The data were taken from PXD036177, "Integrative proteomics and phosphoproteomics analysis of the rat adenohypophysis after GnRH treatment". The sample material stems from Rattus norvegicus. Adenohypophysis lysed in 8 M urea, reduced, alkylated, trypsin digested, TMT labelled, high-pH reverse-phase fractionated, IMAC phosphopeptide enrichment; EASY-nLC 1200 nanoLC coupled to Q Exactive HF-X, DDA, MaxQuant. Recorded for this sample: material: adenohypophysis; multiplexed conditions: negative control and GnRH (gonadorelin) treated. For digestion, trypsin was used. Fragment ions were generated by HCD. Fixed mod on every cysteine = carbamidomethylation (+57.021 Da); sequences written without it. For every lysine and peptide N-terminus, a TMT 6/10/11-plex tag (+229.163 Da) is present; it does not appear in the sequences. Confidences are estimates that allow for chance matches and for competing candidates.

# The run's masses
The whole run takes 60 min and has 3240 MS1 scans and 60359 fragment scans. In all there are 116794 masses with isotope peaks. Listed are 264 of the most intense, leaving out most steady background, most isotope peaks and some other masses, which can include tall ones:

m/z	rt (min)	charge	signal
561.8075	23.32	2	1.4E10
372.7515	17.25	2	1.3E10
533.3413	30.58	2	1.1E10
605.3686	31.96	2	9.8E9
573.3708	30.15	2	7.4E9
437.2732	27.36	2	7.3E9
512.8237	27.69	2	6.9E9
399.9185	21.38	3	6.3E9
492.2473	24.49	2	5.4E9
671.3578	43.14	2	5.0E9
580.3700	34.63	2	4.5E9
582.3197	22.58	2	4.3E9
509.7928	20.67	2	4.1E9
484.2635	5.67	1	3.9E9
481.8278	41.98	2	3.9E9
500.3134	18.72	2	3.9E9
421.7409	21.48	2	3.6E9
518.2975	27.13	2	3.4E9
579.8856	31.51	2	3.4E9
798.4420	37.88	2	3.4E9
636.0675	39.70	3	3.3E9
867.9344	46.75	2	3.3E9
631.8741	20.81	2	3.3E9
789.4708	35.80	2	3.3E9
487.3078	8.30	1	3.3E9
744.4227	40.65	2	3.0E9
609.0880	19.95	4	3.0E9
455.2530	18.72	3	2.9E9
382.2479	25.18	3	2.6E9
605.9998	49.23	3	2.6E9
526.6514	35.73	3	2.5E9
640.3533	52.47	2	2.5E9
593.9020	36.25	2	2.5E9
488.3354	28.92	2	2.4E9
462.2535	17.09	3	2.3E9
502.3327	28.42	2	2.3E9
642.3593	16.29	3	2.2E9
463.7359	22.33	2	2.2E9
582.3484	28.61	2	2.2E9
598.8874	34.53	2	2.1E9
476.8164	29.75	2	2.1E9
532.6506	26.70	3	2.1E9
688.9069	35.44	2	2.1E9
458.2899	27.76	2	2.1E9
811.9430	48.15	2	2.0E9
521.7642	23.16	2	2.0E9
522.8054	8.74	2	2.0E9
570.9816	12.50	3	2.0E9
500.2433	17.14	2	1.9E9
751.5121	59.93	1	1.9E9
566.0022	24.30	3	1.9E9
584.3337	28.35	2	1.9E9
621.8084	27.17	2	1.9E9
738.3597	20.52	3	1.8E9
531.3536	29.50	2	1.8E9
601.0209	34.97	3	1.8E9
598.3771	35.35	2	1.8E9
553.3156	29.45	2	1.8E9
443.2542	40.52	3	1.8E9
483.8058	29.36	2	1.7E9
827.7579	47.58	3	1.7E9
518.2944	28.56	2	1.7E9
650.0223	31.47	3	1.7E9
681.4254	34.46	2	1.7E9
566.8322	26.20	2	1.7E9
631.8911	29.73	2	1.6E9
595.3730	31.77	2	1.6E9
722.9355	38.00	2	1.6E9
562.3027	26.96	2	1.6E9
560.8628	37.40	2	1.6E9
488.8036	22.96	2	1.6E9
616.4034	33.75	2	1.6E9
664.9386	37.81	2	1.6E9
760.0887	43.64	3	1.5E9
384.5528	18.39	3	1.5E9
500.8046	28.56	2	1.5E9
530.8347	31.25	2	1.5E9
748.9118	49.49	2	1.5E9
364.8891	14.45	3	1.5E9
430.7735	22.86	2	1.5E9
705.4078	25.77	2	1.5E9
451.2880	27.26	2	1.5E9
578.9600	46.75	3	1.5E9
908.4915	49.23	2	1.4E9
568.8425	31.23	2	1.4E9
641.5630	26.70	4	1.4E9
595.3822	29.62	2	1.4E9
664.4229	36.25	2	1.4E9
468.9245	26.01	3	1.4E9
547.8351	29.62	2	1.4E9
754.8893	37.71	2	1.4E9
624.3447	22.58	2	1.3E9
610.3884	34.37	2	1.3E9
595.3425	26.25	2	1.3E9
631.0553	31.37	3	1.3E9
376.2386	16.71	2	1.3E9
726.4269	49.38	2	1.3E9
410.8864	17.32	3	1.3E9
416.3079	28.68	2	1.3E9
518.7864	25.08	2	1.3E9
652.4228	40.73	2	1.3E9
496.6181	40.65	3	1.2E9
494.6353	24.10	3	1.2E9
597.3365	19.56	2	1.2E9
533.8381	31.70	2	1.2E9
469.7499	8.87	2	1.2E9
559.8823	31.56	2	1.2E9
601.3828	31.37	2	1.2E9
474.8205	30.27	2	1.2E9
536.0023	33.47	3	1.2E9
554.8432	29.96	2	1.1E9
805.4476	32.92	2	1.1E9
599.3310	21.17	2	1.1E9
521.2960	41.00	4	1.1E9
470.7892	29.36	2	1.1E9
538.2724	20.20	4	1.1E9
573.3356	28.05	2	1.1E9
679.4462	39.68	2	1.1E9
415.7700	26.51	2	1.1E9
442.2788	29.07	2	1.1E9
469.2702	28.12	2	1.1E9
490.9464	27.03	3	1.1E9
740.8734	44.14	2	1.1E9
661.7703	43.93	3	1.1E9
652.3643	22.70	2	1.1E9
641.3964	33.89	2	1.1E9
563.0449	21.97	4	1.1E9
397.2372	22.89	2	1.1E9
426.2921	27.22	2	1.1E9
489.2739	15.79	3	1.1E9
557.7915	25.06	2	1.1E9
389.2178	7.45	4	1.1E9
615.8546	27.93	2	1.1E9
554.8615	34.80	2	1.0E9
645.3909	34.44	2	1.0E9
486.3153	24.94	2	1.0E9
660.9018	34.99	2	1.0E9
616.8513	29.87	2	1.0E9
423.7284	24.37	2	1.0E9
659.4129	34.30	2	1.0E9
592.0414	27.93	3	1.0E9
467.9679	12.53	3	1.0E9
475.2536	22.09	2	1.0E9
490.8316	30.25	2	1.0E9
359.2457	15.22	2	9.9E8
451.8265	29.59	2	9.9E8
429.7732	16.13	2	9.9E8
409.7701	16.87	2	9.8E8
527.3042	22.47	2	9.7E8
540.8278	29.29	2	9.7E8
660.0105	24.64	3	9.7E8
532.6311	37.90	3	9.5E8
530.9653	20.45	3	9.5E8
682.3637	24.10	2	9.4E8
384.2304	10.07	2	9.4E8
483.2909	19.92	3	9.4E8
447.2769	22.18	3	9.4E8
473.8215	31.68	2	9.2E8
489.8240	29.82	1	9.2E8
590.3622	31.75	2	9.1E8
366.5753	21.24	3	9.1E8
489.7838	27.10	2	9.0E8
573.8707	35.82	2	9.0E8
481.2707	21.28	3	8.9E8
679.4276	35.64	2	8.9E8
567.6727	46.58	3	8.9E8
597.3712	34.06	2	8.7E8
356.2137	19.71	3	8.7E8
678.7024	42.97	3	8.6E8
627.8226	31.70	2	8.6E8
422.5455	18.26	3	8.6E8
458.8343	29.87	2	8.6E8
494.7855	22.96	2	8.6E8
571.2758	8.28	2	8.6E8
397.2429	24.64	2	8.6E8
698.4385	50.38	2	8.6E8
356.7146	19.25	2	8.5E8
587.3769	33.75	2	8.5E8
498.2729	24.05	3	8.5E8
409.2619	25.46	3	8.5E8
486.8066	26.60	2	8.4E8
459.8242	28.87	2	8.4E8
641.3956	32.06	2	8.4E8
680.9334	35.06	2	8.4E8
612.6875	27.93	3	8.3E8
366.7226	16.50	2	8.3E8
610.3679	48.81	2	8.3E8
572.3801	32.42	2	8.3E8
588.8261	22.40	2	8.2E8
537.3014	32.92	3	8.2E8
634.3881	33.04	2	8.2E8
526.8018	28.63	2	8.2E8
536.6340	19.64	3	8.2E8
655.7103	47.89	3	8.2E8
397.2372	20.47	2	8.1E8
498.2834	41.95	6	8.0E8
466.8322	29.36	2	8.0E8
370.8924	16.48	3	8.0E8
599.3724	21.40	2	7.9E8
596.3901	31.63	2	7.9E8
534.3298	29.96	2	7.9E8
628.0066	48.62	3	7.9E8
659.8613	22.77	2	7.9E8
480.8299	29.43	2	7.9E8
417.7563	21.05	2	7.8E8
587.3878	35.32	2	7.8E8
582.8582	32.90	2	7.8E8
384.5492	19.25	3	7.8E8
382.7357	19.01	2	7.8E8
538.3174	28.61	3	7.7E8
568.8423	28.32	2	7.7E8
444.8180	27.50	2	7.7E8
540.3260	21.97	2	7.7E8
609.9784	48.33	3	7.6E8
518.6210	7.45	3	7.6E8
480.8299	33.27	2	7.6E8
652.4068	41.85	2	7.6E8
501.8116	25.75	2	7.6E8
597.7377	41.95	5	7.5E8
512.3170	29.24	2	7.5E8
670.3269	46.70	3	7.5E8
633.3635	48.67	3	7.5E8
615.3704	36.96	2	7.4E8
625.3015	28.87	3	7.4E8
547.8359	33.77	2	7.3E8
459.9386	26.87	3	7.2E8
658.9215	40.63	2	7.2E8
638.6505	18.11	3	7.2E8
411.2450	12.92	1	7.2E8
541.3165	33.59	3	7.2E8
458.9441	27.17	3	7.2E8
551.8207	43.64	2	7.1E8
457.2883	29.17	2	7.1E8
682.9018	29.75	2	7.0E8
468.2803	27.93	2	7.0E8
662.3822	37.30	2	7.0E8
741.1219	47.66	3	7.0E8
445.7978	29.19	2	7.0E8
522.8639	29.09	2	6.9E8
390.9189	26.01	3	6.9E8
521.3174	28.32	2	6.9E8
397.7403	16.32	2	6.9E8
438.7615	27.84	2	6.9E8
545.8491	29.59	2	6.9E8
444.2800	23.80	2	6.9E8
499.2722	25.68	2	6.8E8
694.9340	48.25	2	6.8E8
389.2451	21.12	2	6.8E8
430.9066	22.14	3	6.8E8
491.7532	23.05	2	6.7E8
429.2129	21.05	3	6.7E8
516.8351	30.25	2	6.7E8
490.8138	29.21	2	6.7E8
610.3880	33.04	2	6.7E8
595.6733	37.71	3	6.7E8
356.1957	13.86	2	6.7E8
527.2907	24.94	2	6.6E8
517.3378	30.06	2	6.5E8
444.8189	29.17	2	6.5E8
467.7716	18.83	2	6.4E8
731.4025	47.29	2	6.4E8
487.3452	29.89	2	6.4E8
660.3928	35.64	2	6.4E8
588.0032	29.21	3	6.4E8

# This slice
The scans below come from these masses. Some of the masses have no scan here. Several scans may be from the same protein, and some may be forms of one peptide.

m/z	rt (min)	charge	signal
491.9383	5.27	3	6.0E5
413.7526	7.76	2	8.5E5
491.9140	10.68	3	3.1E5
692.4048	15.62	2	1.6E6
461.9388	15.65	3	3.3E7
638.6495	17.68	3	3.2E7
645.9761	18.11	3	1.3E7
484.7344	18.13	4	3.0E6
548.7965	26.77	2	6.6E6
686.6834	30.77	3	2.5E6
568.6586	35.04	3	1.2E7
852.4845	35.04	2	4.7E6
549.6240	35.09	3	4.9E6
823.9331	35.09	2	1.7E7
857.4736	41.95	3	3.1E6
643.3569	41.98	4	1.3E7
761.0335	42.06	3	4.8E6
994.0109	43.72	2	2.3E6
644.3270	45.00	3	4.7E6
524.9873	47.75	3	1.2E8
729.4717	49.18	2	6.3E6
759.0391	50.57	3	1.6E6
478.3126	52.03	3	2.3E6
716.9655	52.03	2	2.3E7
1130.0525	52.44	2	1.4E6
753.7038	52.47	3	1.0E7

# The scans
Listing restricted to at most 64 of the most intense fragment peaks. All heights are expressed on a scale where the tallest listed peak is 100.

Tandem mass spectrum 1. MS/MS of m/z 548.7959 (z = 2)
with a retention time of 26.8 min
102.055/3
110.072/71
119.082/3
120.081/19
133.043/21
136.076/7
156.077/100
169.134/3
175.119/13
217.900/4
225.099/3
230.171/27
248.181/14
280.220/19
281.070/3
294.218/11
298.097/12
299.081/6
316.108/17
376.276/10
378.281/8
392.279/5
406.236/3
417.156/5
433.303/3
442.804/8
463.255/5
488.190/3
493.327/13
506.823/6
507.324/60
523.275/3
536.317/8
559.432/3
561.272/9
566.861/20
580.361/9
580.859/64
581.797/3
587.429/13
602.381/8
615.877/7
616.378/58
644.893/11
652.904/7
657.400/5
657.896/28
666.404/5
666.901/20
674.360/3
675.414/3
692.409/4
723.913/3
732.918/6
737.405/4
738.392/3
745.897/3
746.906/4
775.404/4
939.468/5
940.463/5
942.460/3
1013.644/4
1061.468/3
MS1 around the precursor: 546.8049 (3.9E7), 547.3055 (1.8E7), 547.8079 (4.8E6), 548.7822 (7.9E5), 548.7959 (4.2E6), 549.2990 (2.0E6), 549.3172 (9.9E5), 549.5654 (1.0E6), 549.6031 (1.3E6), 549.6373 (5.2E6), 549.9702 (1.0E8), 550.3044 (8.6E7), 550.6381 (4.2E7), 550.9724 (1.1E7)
Assigned peaks: y1 +R = 175.119; y4 +LTF = 536.317; y6 +SD = 738.392; b3 +ESD = 561.272; b4 +L = 674.360; b5 +T = 775.404; immonium E = 102.055; immonium F = 120.081; cleaved tag = 230.171
Leading candidate: ESDLTFR
Confidence in the match: 65%

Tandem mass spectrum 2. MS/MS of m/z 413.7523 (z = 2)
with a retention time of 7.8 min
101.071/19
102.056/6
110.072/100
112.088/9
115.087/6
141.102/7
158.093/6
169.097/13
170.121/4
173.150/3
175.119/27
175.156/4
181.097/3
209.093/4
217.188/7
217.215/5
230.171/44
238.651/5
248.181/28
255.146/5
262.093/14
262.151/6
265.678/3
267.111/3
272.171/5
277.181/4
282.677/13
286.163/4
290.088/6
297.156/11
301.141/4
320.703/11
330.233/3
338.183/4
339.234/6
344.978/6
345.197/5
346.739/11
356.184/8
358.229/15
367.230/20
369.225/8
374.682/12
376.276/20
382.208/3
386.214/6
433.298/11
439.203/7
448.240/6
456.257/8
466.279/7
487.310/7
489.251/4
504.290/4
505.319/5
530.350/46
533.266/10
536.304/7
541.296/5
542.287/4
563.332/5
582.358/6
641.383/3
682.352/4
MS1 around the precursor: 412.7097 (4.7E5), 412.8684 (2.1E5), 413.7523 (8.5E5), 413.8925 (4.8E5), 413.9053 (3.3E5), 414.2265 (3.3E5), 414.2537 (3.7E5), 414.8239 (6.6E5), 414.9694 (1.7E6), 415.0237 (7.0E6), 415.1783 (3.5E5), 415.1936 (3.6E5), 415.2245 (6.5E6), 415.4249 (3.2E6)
Assigned peaks: -
Leading candidate: no reliable match

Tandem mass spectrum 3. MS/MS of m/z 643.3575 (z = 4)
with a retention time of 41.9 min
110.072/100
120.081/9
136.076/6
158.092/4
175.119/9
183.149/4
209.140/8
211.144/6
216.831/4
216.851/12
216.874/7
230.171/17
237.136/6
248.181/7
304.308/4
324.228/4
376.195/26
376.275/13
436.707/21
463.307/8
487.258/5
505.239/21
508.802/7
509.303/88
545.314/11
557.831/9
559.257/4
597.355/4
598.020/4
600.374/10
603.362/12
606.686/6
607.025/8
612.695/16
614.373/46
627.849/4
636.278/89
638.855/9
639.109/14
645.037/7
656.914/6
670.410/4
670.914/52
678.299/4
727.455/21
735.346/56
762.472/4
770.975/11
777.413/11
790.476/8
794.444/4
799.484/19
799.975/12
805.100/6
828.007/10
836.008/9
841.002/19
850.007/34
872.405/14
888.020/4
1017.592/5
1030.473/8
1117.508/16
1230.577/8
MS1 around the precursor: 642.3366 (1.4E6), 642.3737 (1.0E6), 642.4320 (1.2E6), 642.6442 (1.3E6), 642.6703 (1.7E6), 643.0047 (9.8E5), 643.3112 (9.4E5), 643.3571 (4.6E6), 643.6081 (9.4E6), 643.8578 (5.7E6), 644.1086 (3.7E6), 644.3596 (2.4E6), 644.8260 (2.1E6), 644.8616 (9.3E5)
Assigned peaks: y1 +R = 175.119; y4 +GSG = 376.195; y5 +E = 505.239; y6 +M = 636.278; y7 +V = 735.346; y8 +H = 872.405; y8²⁺ = 436.707; y10 +GT = 1030.473; y11 +S = 1117.508; y11²⁺ = 559.257; y15²⁺ = 777.413; b3 +SLD = 545.314; b5 +KD = 1017.592; b5²⁺ = 509.303; b6²⁺ +P = 557.831; b7²⁺ +L = 614.373; b8²⁺ +L = 670.914; b9²⁺ +L = 727.455; b10²⁺ +S = 770.975; b11²⁺ +G = 799.484; b12²⁺ +T = 850.007; b13³⁺ +H = 612.695; y1-NH3 = 158.092; b11-H2O²⁺ = 790.476; b12-H2O²⁺ = 841.002; p-H2O⁴⁺ = 638.855; internal PL-CO = 183.149; internal HV-CO = 209.140; internal PL = 211.144; internal HV = 237.136; internal PLL = 324.228; immonium H = 110.072; cleaved tag = 230.171; p-H2O⁴⁺ iso1 = 639.109
Leading candidate: SLDKDPLLLSGTHVMEGSGR
Confidence in the match: 99%

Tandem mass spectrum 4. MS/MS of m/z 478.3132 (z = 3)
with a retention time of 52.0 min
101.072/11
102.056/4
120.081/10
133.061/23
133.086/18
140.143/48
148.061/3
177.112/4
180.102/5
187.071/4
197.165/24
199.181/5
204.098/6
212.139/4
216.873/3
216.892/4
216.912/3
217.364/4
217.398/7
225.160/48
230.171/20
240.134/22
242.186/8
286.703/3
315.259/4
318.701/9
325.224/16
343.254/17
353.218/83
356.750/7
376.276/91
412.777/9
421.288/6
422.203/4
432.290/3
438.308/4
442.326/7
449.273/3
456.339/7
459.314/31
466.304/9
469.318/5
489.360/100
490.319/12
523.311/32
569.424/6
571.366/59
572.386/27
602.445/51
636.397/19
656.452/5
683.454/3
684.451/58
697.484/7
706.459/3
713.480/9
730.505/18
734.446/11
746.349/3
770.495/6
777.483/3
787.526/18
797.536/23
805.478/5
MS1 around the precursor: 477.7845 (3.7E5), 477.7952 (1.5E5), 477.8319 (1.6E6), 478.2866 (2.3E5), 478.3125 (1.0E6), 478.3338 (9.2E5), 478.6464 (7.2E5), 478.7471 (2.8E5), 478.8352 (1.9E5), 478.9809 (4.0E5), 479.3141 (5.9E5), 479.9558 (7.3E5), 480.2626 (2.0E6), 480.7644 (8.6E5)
Assigned peaks: y1 +K = 376.276; y2 +M(+15.99) = 523.311; y3 +L = 636.397; y3²⁺ = 318.701; b1 +I = 343.254; b2 +V = 442.326; b3 +E = 571.366; b4 +I = 684.451; b5 +L = 797.536; y2-CH4SO = 459.314; y3-CH4SO²⁺ = 286.703; a1 = 315.259; a4 = 656.452; immonium E = 102.056; cleaved tag = 230.171
Leading candidate: IVEILLM(+15.99)K
Confidence in the match: 99%

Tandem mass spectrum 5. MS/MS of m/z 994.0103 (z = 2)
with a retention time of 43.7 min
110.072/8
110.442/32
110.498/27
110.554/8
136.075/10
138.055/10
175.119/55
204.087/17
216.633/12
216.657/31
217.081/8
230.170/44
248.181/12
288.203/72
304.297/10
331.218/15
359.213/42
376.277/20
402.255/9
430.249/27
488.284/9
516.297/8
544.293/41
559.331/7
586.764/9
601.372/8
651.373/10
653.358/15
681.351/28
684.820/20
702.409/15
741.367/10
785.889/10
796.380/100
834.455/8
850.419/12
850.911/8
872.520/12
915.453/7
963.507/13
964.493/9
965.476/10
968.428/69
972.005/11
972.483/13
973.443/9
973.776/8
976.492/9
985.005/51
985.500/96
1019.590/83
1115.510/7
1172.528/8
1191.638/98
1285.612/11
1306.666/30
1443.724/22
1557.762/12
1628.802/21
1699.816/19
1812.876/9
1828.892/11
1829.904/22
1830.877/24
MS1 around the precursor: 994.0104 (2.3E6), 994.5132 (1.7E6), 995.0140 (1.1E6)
Assigned peaks: y1 +R = 175.119; y2 +L = 288.203; y4 +AE = 488.284; y5 +L = 601.372; y6 +T = 702.409; y8 +GI = 872.520; y9 +F = 1019.590; y11 +GD = 1191.638; y12 +D = 1306.666; y13 +H = 1443.724; y14 +N = 1557.762; y15 +A = 1628.802; b1 +E = 359.213; b2 +A = 430.249; b3 +N = 544.293; b4 +H = 681.351; b5 +D = 796.380; b7 +GD = 968.428; b9 +FG = 1172.528; b9²⁺ = 586.764; b10 +I = 1285.612; b13²⁺ +TLA = 785.889; b14 +E = 1699.816; b11-H2O²⁺ = 684.820; b12-H2O²⁺ = 741.367; a1 = 331.218; a2 = 402.255; a3 = 516.297; a4 = 653.358; p-H2O²⁺ = 985.005; p-NH3²⁺ = 985.500; immonium H = 110.072; cleaved tag = 230.170
Leading candidate: EANHDGDFGITLAELR
Confidence in the match: 99%

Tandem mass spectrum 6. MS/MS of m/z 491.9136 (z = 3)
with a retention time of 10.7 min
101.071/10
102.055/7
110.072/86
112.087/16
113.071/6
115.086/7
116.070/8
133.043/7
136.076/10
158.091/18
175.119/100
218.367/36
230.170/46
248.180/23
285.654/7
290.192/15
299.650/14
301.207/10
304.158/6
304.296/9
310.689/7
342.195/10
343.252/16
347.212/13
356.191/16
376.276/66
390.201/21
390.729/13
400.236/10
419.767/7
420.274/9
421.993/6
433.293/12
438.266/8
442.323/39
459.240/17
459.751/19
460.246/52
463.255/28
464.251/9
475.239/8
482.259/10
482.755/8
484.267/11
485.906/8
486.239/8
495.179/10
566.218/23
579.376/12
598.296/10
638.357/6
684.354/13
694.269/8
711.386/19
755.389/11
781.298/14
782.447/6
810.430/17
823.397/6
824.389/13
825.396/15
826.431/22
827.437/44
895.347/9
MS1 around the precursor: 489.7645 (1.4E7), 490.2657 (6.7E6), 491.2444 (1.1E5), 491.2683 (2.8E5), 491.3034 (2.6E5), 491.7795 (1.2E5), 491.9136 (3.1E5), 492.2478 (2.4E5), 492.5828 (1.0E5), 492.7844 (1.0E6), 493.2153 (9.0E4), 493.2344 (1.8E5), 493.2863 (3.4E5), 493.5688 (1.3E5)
Assigned peaks: y1 +R = 175.119; y3 +CC = 495.179; y4 +A = 566.218; y5 +Q = 694.269; y6 +S = 781.298; y7 +N = 895.347; b1 +L = 343.252; b2 +V = 442.323; b3 +H = 579.376; b3²⁺ = 290.192; b4²⁺ +N = 347.212; b5²⁺ +S = 390.729; y1-NH3 = 158.091; p-H2O³⁺ = 485.906; p-NH3³⁺ = 486.239; immonium Q = 101.071; immonium H = 110.072; immonium R-NH3 = 112.087; immonium C(cam) = 133.043; cleaved tag = 230.170
Leading candidate: LVHNSQACCR
Confidence in the match: 99%

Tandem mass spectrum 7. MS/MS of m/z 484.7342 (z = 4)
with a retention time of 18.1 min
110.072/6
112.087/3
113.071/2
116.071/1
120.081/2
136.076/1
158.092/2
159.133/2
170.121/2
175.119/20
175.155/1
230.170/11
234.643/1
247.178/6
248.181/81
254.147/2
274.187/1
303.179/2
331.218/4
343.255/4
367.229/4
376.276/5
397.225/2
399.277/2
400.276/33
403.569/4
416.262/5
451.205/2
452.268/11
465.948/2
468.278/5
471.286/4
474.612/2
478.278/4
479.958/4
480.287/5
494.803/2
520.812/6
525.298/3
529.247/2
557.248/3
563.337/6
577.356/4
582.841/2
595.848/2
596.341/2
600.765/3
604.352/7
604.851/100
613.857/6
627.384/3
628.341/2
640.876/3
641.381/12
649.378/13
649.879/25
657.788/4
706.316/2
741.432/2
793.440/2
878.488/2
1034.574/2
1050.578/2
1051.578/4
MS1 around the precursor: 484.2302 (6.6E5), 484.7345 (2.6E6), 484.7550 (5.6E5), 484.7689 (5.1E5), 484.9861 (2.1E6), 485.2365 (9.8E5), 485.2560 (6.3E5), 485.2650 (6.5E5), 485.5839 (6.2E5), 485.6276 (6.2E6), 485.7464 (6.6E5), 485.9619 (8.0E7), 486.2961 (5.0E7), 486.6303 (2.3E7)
Assigned peaks: y1 +R = 175.119; y2 +V = 274.187; y4 +GF = 478.278; y10²⁺ = 557.248; y11²⁺ +S = 600.765; y12²⁺ +N = 657.788; y13²⁺ +P = 706.316; b1 +H = 367.229; b2 +T = 468.278; b2²⁺ = 234.643; b3 +G = 525.298; b8²⁺ = 529.247; y1-NH3 = 158.092; b3-H2O²⁺ = 254.147; immonium H = 110.072; immonium R-NH3 = 112.087; immonium F = 120.081; cleaved tag = 230.170
Leading candidate: HTGPNSPDTANDGFVR with a sodium ion in place of a proton (+21.982 Da) (unlocalised)
Confidence in the match: 90%

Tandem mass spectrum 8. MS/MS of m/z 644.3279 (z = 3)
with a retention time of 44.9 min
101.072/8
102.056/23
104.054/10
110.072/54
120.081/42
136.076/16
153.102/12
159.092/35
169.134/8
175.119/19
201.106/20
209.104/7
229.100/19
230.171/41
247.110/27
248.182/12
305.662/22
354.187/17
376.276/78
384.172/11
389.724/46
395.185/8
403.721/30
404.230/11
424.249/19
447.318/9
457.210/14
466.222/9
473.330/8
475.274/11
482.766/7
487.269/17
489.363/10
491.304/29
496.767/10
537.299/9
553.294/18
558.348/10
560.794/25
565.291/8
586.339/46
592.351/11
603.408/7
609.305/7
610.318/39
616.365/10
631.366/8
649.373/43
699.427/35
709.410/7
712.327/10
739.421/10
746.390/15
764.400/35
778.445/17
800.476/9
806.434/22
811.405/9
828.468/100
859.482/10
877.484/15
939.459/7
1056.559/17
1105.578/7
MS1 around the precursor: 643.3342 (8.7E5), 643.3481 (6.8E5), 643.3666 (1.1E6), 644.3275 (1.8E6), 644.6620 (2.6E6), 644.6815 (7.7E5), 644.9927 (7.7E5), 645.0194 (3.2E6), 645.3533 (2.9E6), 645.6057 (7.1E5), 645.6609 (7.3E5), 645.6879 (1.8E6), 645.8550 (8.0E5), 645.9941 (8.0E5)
Assigned peaks: y2 +PM = 247.110; y3 +H = 384.172; y6 +AWA = 712.327; y7 +V = 811.405; y8 +Q = 939.459; b2 +GH = 424.249; b3 +E = 553.294; b4 +G = 610.318; b4²⁺ = 305.662; b5²⁺ +P = 354.187; b6 +V = 806.434; b6²⁺ = 403.721; b7²⁺ +W = 496.767; b8²⁺ +Q = 560.794; y2-H2O = 229.100; a6 = 778.445; internal WAH = 395.185; internal AWAH = 466.222; immonium Q = 101.072; immonium E = 102.056; immonium M = 104.054; immonium H = 110.072; immonium W = 159.092; cleaved tag = 230.171
Leading candidate: GHEGPVWQVAWAHPM
Confidence in the match: 99%

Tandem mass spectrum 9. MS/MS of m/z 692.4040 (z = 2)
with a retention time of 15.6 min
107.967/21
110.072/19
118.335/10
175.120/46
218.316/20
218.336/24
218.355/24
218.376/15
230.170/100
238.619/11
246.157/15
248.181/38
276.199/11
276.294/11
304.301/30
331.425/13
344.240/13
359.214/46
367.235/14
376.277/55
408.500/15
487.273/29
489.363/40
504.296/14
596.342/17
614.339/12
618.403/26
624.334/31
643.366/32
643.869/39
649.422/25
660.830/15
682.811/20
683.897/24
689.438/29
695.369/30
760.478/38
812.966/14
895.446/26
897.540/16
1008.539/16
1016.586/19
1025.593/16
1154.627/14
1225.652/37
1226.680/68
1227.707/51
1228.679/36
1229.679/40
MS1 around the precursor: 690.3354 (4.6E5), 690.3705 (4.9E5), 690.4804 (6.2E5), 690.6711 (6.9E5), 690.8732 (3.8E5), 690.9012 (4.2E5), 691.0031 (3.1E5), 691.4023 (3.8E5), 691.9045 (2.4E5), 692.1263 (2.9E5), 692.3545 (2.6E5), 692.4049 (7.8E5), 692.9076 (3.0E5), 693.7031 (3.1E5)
Assigned peaks: y1 +K = 376.277; y2 +L = 489.363; y3 +E = 618.403; y4 +A = 689.438; y5 +A = 760.478; y6 +H = 897.540; y7 +Q = 1025.593; b1 +E = 359.214; b2 +Q = 487.273; b3 +H = 624.334; b4 +A = 695.369; b6 +AE = 895.446; b7 +L = 1008.539; y7-H2O²⁺ = 504.296; a3 = 596.342; p-NH3²⁺ = 683.897; immonium H = 110.072; cleaved tag = 230.170
Leading candidate: EQHAAELK
Confidence in the match: 99%

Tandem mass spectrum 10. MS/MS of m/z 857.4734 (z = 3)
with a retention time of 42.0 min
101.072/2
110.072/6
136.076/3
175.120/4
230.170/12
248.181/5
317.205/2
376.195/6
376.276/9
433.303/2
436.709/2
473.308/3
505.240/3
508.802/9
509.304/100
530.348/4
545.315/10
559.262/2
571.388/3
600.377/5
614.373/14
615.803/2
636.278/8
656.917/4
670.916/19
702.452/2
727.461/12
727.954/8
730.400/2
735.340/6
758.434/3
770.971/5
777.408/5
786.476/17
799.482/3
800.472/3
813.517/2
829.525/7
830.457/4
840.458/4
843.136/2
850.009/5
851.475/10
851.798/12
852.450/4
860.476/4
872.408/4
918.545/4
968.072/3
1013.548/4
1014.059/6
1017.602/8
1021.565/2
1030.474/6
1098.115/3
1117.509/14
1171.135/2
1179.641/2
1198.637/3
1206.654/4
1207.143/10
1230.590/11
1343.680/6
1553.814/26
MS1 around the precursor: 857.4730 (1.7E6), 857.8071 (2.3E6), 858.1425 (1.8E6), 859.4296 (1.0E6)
Same neutral mass as scan 3, in a different charge state and at about the same time. The peaks in common include scan 3's y6, y7, y8, y8²⁺, y10, y11, y11²⁺ and y15²⁺.
Assigned peaks: y1 +R = 175.120; y4 +GSG = 376.195; y5 +E = 505.240; y6 +M = 636.278; y7 +V = 735.340; y8 +H = 872.408; y8²⁺ = 436.709; y10 +GT = 1030.474; y11 +S = 1117.509; y11²⁺ = 559.262; y12 +L = 1230.590; y12²⁺ = 615.803; y13 +L = 1343.680; y15 +PL = 1553.814; y15²⁺ = 777.408; y17²⁺ +KD = 1013.548; b1 +S = 317.205; b3 +LD = 545.315; b5 +KD = 1017.602; b5²⁺ = 509.304; b7²⁺ +PL = 614.373; b8²⁺ +L = 670.916; b9²⁺ +L = 727.461; b10²⁺ +S = 770.971; b11²⁺ +G = 799.482; b12²⁺ +T = 850.009; b13²⁺ +H = 918.545; b14²⁺ +V = 968.072; b16²⁺ +ME = 1098.115; b19²⁺ +GSG = 1198.637; p-H2O³⁺ = 851.475; p-NH3³⁺ = 851.798; immonium H = 110.072; cleaved tag = 230.170; y17²⁺ iso1 = 1014.059
Leading candidate: SLDKDPLLLSGTHVMEGSGR
Confidence in the match: 99%

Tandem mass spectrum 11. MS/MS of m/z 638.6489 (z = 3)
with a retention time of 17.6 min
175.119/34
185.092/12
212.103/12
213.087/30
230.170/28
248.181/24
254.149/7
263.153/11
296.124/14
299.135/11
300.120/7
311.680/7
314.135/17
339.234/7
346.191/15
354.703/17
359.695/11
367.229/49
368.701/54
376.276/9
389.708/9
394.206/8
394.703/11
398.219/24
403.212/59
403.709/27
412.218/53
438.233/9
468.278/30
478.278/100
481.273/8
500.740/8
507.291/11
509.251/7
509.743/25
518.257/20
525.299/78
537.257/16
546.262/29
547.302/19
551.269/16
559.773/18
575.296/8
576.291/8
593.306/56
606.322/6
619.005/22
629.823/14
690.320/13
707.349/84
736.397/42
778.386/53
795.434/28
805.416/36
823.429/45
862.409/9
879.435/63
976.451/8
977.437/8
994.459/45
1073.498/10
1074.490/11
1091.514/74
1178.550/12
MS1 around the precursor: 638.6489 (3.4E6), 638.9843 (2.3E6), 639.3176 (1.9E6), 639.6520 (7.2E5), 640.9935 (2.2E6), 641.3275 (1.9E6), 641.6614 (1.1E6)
Relative to scan 7, the neutral mass is about 21.98 Da lighter. The peaks in common include that scan's b1, b2, b3, y1 and y4. Moved by the same mass, divided by the ion's charge: scan 7's b8²⁺ to 518.257, y10²⁺ to 546.262.
Assigned peaks: y1 +R = 175.119; y4 +GFV = 478.278; y5 +D = 593.306; y6 +N = 707.349; y7 +A = 778.386; y8 +T = 879.435; y9 +D = 994.459; y10 +P = 1091.514; y10²⁺ = 546.262; y11 +S = 1178.550; b1 +H = 367.229; b2 +T = 468.278; b3 +G = 525.299; b3²⁺ = 263.153; b4²⁺ +P = 311.680; b5 +N = 736.397; b5²⁺ = 368.701; b6 +S = 823.429; b6²⁺ = 412.218; b8²⁺ +PD = 518.257; y5-H2O = 575.296; y6-NH3 = 690.320; y8-NH3 = 862.409; y9-H2O = 976.451; y9-NH3 = 977.437; y10-H2O = 1073.498; y10-NH3 = 1074.490; y10-H2O²⁺ = 537.257; b3-H2O = 507.291; b3-H2O²⁺ = 254.149; b5-H2O²⁺ = 359.695; b6-H2O = 805.416; b6-H2O²⁺ = 403.212; b6-NH3²⁺ = 403.709; b8-H2O²⁺ = 509.251; b8-NH3²⁺ = 509.743; b9-H2O²⁺ = 559.773; a1 = 339.234; a6 = 795.434; internal SP = 185.092; internal PN = 212.103; internal PD = 213.087; internal PDT-H2O = 296.124; internal PNS = 299.135; internal SPD = 300.120; internal PDT = 314.135; cleaved tag = 230.170
Leading candidate: HTGPNSPDTANDGFVR
Confidence in the match: 99%

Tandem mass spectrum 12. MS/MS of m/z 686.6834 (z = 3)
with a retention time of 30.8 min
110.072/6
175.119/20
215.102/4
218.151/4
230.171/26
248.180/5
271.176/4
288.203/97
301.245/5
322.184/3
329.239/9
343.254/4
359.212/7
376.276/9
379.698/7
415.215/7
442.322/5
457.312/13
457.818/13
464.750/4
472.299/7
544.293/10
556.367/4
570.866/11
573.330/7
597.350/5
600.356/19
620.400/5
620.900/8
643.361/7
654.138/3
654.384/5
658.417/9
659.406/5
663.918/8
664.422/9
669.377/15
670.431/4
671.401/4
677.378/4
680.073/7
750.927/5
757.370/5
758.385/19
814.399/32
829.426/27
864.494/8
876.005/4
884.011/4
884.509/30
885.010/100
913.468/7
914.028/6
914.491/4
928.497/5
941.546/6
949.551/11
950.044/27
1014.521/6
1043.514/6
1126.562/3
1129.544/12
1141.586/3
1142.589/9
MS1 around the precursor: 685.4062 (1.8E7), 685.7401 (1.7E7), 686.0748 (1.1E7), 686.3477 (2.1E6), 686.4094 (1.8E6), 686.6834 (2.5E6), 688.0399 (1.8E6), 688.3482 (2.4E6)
Assigned peaks: y1 +R = 175.119; y5 = 597.350; y6 +C = 757.370; y7 +G = 814.399; y8 +V = 913.468; y9 +T = 1014.521; y10 +D = 1129.544; b1 +E = 359.212; b3 +AN = 544.293; b4 +V = 643.361; b5 +D = 758.385; b6 +A = 829.426; b7 +V = 928.497; b8 +D = 1043.514; b9-H2O = 1126.562; immonium H = 110.072; cleaved tag = 230.171
Leading candidate: EANVDAVDTVGCTALHR isolated at M+1
Confidence in the match: 98%

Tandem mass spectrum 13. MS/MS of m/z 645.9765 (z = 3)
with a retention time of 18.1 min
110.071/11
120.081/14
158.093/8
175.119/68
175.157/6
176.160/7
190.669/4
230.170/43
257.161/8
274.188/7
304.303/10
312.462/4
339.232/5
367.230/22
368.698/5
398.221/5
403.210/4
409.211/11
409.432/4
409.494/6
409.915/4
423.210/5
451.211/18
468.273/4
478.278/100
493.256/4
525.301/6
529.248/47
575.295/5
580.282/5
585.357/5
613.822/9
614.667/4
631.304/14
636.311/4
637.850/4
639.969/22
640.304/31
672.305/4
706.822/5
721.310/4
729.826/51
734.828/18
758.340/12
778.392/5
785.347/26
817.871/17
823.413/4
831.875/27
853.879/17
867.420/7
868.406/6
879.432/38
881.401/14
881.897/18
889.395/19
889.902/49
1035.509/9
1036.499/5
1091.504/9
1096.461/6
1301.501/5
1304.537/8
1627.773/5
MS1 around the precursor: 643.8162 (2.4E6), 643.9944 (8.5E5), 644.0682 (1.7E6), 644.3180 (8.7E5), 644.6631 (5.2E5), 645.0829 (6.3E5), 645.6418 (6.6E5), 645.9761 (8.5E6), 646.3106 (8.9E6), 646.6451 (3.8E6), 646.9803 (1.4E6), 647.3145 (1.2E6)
Same neutral mass as scan 7, in a different charge state and at about the same time. The peaks in common include scan 7's b1, b2, b3, b8²⁺, y1, y2 and y4.
Assigned peaks: y1 +R = 175.119; y2 +V = 274.188; y4 +GF = 478.278; y7 +AND = 778.392; y8 +T = 879.432; y14²⁺ = 734.828; y15²⁺ +T = 785.347; b1 +H = 367.230; b2 +T = 468.273; b3 +G = 525.301; b5²⁺ +PN = 368.698; b6 +S = 823.413; b8²⁺ +PD(+21.98) = 529.248; b11²⁺ +TAN = 672.305; b12²⁺ +D = 729.826; b13²⁺ +G = 758.340; b14²⁺ +F = 831.875; b15²⁺ +V = 881.401; y1-NH3 = 158.093; y2-NH3 = 257.161; y5-H2O = 575.295; y10-NH3 = 1096.461; b6-H2O²⁺ = 403.210; b12-NH3²⁺ = 721.310; a1 = 339.232; p-H2O³⁺ = 639.969; p-NH3³⁺ = 640.304; immonium H = 110.071; immonium F = 120.081; cleaved tag = 230.170; b15²⁺ iso1 = 881.897
Leading candidate: HTGPNSPDTANDGFVR, carrying a sodium ion in place of a proton (+21.982 Da) at an undetermined site
Confidence in the match: 90%

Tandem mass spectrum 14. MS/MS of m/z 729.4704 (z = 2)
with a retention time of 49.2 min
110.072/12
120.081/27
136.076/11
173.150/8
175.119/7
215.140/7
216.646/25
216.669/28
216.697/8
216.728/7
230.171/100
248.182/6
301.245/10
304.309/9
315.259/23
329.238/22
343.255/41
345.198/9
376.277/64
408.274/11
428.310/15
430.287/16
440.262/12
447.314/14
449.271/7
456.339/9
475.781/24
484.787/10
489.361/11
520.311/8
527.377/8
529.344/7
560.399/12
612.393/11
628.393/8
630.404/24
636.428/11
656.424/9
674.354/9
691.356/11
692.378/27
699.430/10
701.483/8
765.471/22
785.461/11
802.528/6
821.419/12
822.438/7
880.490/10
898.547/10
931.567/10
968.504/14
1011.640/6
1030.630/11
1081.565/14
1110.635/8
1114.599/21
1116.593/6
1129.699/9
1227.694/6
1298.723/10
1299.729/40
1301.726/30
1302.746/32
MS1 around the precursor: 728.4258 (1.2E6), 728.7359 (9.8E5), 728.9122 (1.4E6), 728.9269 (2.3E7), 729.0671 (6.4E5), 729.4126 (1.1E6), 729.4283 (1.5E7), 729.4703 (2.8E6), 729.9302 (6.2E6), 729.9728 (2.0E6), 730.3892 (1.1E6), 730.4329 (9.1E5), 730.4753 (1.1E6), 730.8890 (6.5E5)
Assigned peaks: y1 +K = 376.277; y2 +A = 447.314; y3 +L = 560.399; y5 +EL = 802.528; y6 +E = 931.567; y7 +V = 1030.630; y8 +V = 1129.699; b1 +V = 329.238; b2 +V = 428.310; b3 +V = 527.377; b4 +E = 656.424; b5 +E = 785.461; b6 +L = 898.547; b7 +L = 1011.640; y2-NH3 = 430.287; a1 = 301.245; cleaved tag = 230.171
Leading candidate: VVVEELLAK
Confidence in the match: 99%

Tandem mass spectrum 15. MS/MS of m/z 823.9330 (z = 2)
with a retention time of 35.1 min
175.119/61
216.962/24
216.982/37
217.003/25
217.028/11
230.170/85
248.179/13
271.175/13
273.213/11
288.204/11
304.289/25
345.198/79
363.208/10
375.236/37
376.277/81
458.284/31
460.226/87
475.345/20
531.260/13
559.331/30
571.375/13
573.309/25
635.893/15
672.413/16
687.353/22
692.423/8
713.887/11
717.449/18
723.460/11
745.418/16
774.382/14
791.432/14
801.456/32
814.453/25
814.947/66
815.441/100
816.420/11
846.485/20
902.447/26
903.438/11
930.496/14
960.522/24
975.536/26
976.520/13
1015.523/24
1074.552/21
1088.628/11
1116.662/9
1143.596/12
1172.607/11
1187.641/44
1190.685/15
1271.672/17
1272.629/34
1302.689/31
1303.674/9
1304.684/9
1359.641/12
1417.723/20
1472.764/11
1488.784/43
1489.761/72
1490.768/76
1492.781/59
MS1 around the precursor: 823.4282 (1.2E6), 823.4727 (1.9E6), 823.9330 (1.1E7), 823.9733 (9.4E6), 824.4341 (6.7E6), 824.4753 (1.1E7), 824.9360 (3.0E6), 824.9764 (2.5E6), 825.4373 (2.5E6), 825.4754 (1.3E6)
Assigned peaks: y1 +R = 175.119; y2 +L = 288.204; y3 +S = 375.236; y6 +LQE = 745.418; y8 +SQ = 960.522; y9 +N = 1074.552; y10 +L = 1187.641; y11 +D = 1302.689; b1 +D = 345.198; b2 +D = 460.226; b3 +L = 573.309; b4 +N = 687.353; b5 +S = 774.382; b6 +Q = 902.447; b7 +L = 1015.523; b8 +Q = 1143.596; b9 +E = 1272.629; b10 +S = 1359.641; b11 +L = 1472.764; y2-NH3 = 271.175; cleaved tag = 230.170
Leading candidate: DDLNSQLQESLR
Confidence in the match: 99%
Probably co-isolated: DLTLEENQVK, charge 2, m/z 823.97; its peaks: y1 = 376.277; b2 = 458.284; y2 = 475.345; b3 = 559.331; b4 = 672.413; y4 = 717.449; b5 = 801.456; y5 = 846.485; b6 = 930.496; y6 = 975.536; b8 = 1172.607; b9 = 1271.672

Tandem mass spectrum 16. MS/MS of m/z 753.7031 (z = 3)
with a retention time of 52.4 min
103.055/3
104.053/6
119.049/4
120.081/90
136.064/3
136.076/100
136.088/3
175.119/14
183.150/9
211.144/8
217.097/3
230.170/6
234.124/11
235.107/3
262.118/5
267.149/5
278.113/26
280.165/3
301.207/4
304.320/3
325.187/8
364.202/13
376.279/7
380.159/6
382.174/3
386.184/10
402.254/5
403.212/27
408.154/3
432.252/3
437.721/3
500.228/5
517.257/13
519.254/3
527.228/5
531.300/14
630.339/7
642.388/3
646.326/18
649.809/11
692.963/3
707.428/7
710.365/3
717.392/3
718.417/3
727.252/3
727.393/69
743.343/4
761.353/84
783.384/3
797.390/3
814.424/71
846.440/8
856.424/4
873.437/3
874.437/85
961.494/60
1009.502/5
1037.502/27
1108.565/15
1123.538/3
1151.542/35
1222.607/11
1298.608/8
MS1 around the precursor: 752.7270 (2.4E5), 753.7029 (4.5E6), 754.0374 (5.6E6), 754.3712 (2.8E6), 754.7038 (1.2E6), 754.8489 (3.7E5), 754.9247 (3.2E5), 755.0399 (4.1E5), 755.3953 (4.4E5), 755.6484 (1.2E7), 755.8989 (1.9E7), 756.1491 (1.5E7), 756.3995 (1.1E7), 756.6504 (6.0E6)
Assigned peaks: y1 +R = 175.119; y3 +PM = 403.212; y4 +N = 517.257; y5 +L = 630.339; y6 +P = 727.393; y6²⁺ = 364.202; y7 +S = 814.424; y8 +F = 961.494; y9 +F = 1108.565; y10 +N = 1222.607; b1 +A = 301.207; b2 +T = 402.254; b3 +E = 531.300; b4 +N(+0.98) = 646.326; b5 +D = 761.353; b6 +I = 874.437; b7 +Y = 1037.502; b8 +N = 1151.542; b9 +F = 1298.608; y3-NH3 = 386.184; y4-NH3 = 500.228; y6-NH3 = 710.365; b5-H2O = 743.343; b6-H2O = 856.424; a6 = 846.440; a7 = 1009.502; internal PL-CO = 183.150; internal PL = 211.144; internal FS-H2O = 217.097; internal NF-CO = 234.124; internal FS = 235.107; internal NF = 262.118; internal YN = 278.113; internal PLN = 325.187; internal FFS = 382.174; immonium M = 104.053; immonium F = 120.081; immonium Y = 136.076; cleaved tag = 230.170
Leading candidate: ATEN(+0.98)DIYNFFSPLNPMR
Confidence in the match: 99%

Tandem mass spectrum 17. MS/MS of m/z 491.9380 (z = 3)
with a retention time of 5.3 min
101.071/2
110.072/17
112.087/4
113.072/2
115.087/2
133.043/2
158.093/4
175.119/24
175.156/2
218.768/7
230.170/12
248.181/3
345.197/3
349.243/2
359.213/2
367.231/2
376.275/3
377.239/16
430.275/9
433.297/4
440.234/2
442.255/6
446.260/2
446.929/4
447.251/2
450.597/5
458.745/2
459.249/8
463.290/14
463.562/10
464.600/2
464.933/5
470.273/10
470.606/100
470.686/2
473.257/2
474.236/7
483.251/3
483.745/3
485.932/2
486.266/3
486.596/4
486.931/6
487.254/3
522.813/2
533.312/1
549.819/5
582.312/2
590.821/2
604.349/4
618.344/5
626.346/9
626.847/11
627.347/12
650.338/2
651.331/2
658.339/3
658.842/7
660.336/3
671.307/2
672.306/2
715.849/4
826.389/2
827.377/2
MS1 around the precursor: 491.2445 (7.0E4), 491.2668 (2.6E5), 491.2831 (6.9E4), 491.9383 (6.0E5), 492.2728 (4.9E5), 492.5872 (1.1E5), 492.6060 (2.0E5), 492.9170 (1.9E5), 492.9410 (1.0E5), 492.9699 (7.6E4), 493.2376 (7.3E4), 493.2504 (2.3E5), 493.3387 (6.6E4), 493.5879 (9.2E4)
Assigned peaks: y1 +R = 175.119; y3 +QH = 440.234; b1 +D = 345.197; b7²⁺ = 650.338; y1-NH3 = 158.093; p-CH4SO³⁺ = 470.606; p-H2O³⁺ = 485.932; p-NH3³⁺ = 486.266; immonium Q = 101.071; immonium H = 110.072; immonium R-NH3 = 112.087; cleaved tag = 230.170; p-NH3³⁺ iso1 = 486.596; p-NH3³⁺ iso2 = 486.931
Leading candidate: DKANM(+15.99)QHR
Confidence in the match: 85%

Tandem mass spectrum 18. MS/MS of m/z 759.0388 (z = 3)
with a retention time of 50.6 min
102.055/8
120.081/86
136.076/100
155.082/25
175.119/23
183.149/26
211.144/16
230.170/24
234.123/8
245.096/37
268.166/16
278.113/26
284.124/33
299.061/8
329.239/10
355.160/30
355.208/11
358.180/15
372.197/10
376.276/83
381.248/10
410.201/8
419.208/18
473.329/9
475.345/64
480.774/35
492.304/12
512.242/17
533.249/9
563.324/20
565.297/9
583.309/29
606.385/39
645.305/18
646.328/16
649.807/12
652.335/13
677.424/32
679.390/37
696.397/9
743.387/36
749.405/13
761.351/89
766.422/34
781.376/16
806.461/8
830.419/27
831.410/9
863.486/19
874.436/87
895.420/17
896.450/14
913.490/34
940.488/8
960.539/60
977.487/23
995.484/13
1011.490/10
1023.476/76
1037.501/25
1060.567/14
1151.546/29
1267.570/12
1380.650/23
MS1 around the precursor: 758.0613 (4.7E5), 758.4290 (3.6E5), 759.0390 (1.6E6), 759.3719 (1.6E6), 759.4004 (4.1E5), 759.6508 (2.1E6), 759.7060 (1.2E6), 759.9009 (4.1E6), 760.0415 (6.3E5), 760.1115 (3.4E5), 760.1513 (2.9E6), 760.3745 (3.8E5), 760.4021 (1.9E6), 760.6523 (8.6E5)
Relative to scan 16, the neutral mass is about 16.01 Da heavier. Shared peaks include scan 16's b4, b5, b6, b7, b8 and y1. Moved by the same mass, divided by the ion's charge: that scan's y6 to 743.387, y6²⁺ to 372.197, y7 to 830.419, y8 to 977.487.
Assigned peaks: y1 +R = 175.119; y3 +PM(+15.99) = 419.208; y4 +N = 533.249; y6 +PL = 743.387; y6²⁺ = 372.197; y7 +S = 830.419; y8 +F = 977.487; b4 = 646.328; b5 +D = 761.351; b6 +I = 874.436; b7 +Y = 1037.501; b8 +N = 1151.546; y3-CH4SO = 355.208; y6-CH4SO = 679.390; y7-CH4SO = 766.422; y8-CH4SO = 913.490; immonium E = 102.055; immonium F = 120.081; immonium Y = 136.076; cleaved tag = 230.170
Leading candidate: ATEN(+0.98)DIYNFFSPLNPM(+15.99)R
Confidence in the match: 80%
Close rivals: ATEN(+0.98)DIYNFFSPLNP(+15.99)MR, 10%
The peaks do not settle the modification site.

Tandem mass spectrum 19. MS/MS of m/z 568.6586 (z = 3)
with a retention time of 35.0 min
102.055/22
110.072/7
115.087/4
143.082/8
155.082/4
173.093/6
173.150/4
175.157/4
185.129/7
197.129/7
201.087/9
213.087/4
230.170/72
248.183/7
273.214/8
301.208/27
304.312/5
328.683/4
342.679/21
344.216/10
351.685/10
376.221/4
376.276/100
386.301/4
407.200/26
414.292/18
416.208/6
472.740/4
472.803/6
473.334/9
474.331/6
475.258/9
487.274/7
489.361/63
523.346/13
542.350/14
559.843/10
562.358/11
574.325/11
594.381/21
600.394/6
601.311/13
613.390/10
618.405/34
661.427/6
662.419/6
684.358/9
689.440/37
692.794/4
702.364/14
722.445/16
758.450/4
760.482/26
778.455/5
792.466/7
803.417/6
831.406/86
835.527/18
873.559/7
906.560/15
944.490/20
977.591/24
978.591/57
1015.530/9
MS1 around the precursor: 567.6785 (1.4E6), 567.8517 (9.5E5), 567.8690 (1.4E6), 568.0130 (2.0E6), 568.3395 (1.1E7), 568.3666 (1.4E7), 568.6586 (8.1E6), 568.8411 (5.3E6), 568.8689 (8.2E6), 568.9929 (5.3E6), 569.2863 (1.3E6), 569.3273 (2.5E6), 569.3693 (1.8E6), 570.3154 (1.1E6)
Assigned peaks: y1 +K = 376.276; y2 +L = 489.361; y3 +E = 618.405; y4 +A = 689.440; y5 +A = 760.482; y6 +L = 873.559; b2 +EQ = 487.274; b3 +N = 601.311; b4 +T = 702.364; b5 +E = 831.406; b6 +L = 944.490; b7 +A = 1015.530; y3-H2O = 600.394; b4-H2O = 684.358; a5 = 803.417; internal AA-CO = 115.087; internal AA = 143.082; internal AE-CO = 173.093; internal LA = 185.129; internal AE = 201.087; immonium E = 102.055; cleaved tag = 230.170
Leading candidate: EQNTELAAELK
Confidence in the match: 99%

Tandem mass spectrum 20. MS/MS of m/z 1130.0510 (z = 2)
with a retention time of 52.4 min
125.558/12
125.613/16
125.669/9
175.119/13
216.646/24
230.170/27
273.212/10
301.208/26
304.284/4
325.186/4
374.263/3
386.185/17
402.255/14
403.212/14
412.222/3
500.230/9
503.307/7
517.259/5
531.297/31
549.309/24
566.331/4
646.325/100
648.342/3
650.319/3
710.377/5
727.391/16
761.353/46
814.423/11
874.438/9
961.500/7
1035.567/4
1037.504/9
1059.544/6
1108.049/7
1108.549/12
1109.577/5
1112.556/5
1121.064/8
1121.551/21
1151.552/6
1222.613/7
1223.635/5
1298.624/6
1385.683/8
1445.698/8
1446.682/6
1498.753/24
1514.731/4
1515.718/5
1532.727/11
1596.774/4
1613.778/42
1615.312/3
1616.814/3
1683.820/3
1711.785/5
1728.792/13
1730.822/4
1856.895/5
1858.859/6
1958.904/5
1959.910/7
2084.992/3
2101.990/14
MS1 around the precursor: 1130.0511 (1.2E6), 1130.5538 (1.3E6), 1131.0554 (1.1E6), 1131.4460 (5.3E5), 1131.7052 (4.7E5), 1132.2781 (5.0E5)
Same neutral mass as scan 16, at another charge and at about the same time. Recurring here: scan 16's y1, y3, y4, y6, y7, y8, y9 and y10.
Assigned peaks: y1 +R = 175.119; y3 +PM = 403.212; y4 +N = 517.259; y6 +PL = 727.391; y7 +S = 814.423; y8 +F = 961.500; y9 +F = 1108.549; y10 +N = 1222.613; y11 +Y = 1385.683; y12 +I = 1498.753; y13 +D = 1613.778; y14 +N(+0.98) = 1728.792; y16 +TE = 1958.904; b1 +A = 301.208; b2 +T = 402.255; b3 +E = 531.297; b4 +N(+0.98) = 646.325; b5 +D = 761.353; b6 +I = 874.438; b7 +Y = 1037.504; b8 +N = 1151.552; b9 +F = 1298.624; b10 +F = 1445.698; b11 +S = 1532.727; b14 +PLN = 1856.895; b16 +PM = 2084.992; y3-NH3 = 386.185; y4-NH3 = 500.230; y6-NH3 = 710.377; y13-NH3 = 1596.774; y14-NH3 = 1711.785; a1 = 273.212; a2 = 374.263; a3 = 503.307; p-H2O²⁺ = 1121.064; p-NH3²⁺ = 1121.551; internal PLN = 325.186; internal SPLN = 412.222; cleaved tag = 230.170; y16 iso1 = 1959.910
Leading candidate: ATEN(+0.98)DIYNFFSPLNPMR
Confidence in the match: 99%

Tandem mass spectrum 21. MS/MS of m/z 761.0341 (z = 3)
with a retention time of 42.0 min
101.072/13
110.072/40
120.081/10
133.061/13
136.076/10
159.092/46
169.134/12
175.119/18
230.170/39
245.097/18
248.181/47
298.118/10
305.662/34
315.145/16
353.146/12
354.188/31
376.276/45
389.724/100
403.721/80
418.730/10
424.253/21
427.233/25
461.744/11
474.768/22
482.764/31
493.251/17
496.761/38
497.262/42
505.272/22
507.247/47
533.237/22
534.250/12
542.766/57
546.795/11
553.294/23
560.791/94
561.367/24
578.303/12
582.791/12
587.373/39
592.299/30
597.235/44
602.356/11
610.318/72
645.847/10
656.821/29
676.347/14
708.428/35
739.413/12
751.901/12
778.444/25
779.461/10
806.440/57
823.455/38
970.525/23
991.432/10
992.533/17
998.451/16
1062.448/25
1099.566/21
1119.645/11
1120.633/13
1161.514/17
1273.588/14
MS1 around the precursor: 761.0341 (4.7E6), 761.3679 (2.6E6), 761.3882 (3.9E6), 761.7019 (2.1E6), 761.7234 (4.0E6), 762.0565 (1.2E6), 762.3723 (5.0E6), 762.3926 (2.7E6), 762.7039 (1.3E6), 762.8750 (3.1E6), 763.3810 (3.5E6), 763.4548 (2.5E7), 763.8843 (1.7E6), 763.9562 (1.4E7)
Compared with scan 8, this peptide measures about 350.12 Da heavier. The peaks in common include that scan's b3, b4, b4²⁺, b5²⁺, b6, b6²⁺, b7²⁺ and b8²⁺. Shifted by that mass: that scan's y2 to 597.235 (y5 here), y6 to 1062.448 (y9 here), y7 to 1161.514 (y10 here).
Assigned peaks: y1 +N = 133.061; y3 +YG = 353.146; y5 +PM(+15.99) = 597.235; y9 = 1062.448; y10 +V = 1161.514; b2 +GH = 424.253; b3 +E = 553.294; b4 +G = 610.318; b4²⁺ = 305.662; b5²⁺ +P = 354.188; b6 +V = 806.440; b6²⁺ = 403.721; b7²⁺ +W = 496.761; b8²⁺ +Q = 560.791; b10²⁺ +VA = 645.847; y5-CH4SO = 533.237; y9-CH4SO = 998.451; b4-H2O = 592.299; a6 = 778.444; internal PM(+15.99) = 245.097; internal WQ = 315.145; immonium Q = 101.072; immonium H = 110.072; immonium Y = 136.076; immonium W = 159.092; cleaved tag = 230.170; b7²⁺ iso1 = 497.262
Leading candidate: GHEGPVWQVAWAHPM(+15.99)YGN
Confidence in the match: 85%
Close rivals: GHEGPVWQVAWAHP(+15.99)MYGN, 15%
The peaks do not settle the modification site.

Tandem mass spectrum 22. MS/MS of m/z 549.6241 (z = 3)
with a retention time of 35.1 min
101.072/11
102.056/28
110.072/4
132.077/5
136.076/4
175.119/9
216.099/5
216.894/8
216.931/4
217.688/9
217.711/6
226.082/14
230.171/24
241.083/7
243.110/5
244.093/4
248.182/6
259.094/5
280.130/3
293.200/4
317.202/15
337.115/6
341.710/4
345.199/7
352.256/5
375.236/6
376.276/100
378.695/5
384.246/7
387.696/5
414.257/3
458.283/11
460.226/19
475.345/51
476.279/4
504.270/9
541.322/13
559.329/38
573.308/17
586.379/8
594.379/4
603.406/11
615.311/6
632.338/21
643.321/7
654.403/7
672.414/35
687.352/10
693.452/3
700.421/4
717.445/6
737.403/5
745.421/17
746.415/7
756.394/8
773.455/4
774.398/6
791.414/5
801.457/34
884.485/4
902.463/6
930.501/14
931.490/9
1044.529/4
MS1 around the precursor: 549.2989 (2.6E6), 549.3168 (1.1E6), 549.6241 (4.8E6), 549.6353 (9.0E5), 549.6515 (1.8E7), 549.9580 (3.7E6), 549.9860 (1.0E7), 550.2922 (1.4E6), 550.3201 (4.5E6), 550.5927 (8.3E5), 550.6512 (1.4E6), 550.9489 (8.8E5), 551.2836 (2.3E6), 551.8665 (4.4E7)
The same neutral mass as scan 15, in a different charge state and at about the same time. Recurring here: that scan's b1, b2, b3, b4, y1, y3 and y6.
Assigned peaks: y1 +R = 175.119; y3 +SL = 375.236; y5 +QE = 632.338; y6 +L = 745.421; b1 +D = 345.199; b2 +D = 460.226; b3 +L = 573.308; b4 +N = 687.352; y5-NH3 = 615.311; y11-NH3²⁺ = 643.321; a1 = 317.202; immonium Q = 101.072; immonium E = 102.056; cleaved tag = 230.171
Leading candidate: DDLNSQLQESLR
Confidence in the match: 99%
Probably co-isolated: DLTLEENQVK, charge 3, m/z 549.65; its peaks: y1 = 376.276; b2 = 458.283; y2 = 475.345; b3 = 559.329; y3 = 603.406; b4 = 672.414; y4 = 717.445; b5 = 801.457; b6 = 930.501

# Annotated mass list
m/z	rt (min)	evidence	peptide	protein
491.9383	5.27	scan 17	DKANM(+15.99)QHR	Hnrnph2 (or a close relative)
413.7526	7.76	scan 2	unassigned	-
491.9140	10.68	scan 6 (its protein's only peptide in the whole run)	LVHNSQACCR	Rere (rests on one peptide)
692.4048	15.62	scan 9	EQHAAELK	Gripap1
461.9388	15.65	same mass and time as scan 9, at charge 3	EQHAAELK	Gripap1
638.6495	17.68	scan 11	HTGPNSPDTANDGFVR	Hnrnph2 (or a close relative)
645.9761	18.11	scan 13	HTGPNSPDTANDGFVR, carrying a sodium ion in place of a proton (+21.982 Da) at an undetermined site	Hnrnph2 (or a close relative)
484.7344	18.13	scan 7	HTGPNSPDTANDGFVR and a sodium ion in place of a proton (+21.982 Da), position not fixed by the fragments	Hnrnph2 (or a close relative)
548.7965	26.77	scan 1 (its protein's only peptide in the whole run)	ESDLTFR (uncertain)	Unc80, if the peptide is right (rests on one peptide)
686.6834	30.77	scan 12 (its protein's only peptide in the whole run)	EANVDAVDTVGCTALHR isolated at M+1	Uncharacterized protein RGD1561893_predicted (A6IP01) (rests on one peptide)
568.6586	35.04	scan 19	EQNTELAAELK	Gripap1
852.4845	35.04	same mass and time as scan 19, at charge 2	EQNTELAAELK	Gripap1
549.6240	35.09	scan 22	DDLNSQLQESLR	Gripap1
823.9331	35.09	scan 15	DDLNSQLQESLR	Gripap1
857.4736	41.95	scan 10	SLDKDPLLLSGTHVMEGSGR	Atp2b1
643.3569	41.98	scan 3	SLDKDPLLLSGTHVMEGSGR	Atp2b1
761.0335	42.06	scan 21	GHEGPVWQVAWAHPM(+15.99)YGN (site uncertain)	Sec13
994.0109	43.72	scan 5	EANHDGDFGITLAELR	Atp2b1
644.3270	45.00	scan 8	GHEGPVWQVAWAHPM	Sec13
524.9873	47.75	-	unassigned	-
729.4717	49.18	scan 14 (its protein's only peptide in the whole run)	VVVEELLAK	Uncharacterized protein RGD1561893_predicted (A6IP01) (rests on one peptide)
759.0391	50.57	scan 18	ATEN(+0.98)DIYNFFSPLNPM(+15.99)R (site uncertain)	Hnrnph2
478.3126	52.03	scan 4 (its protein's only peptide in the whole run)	IVEILLM(+15.99)K	Rbmxl1 (or a close relative) (rests on one peptide)
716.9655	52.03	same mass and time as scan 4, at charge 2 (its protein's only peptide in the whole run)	IVEILLM(+15.99)K	Rbmxl1 (or a close relative) (rests on one peptide)
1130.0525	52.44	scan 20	ATEN(+0.98)DIYNFFSPLNPMR	Hnrnph2
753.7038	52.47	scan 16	ATEN(+0.98)DIYNFFSPLNPMR	Hnrnph2

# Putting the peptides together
- Scans 3, 5 and 10: 2 peptides of Plasma membrane calcium-transporting ATPase 1 (Atp2b1, P11505). These scans cover residues 20-35 and 253-272 of its 1220 residues.
- Scans 7, 11, 13, 16, 17, 18 and 20: 3 peptides of Heterogeneous nuclear ribonucleoprotein H2 (Hnrnph2, Q6AY09). These scans cover residues 99-114, 300-316 and 348-355 of its 449 residues. 2 of the peptides could also come from a close relative.
- Scans 8 and 21: 2 peptides of Protein SEC13 homolog (Sec13, Q5XFW8). These scans cover residues 55-72 of its 322 residues.
- Scans 9, 15, 19 and 22: 3 peptides of GRIP1-associated protein 1 (Gripap1, Q9JHZ4). These scans cover residues 357-367, 381-392 and 548-555 of its 837 residues.
- Scans 12 and 14: 2 peptides of Uncharacterized protein RGD1561893_predicted (RGD1561893_predicted, A6IP01). These scans cover residues 711-727 and 974-982 of its 1102 residues.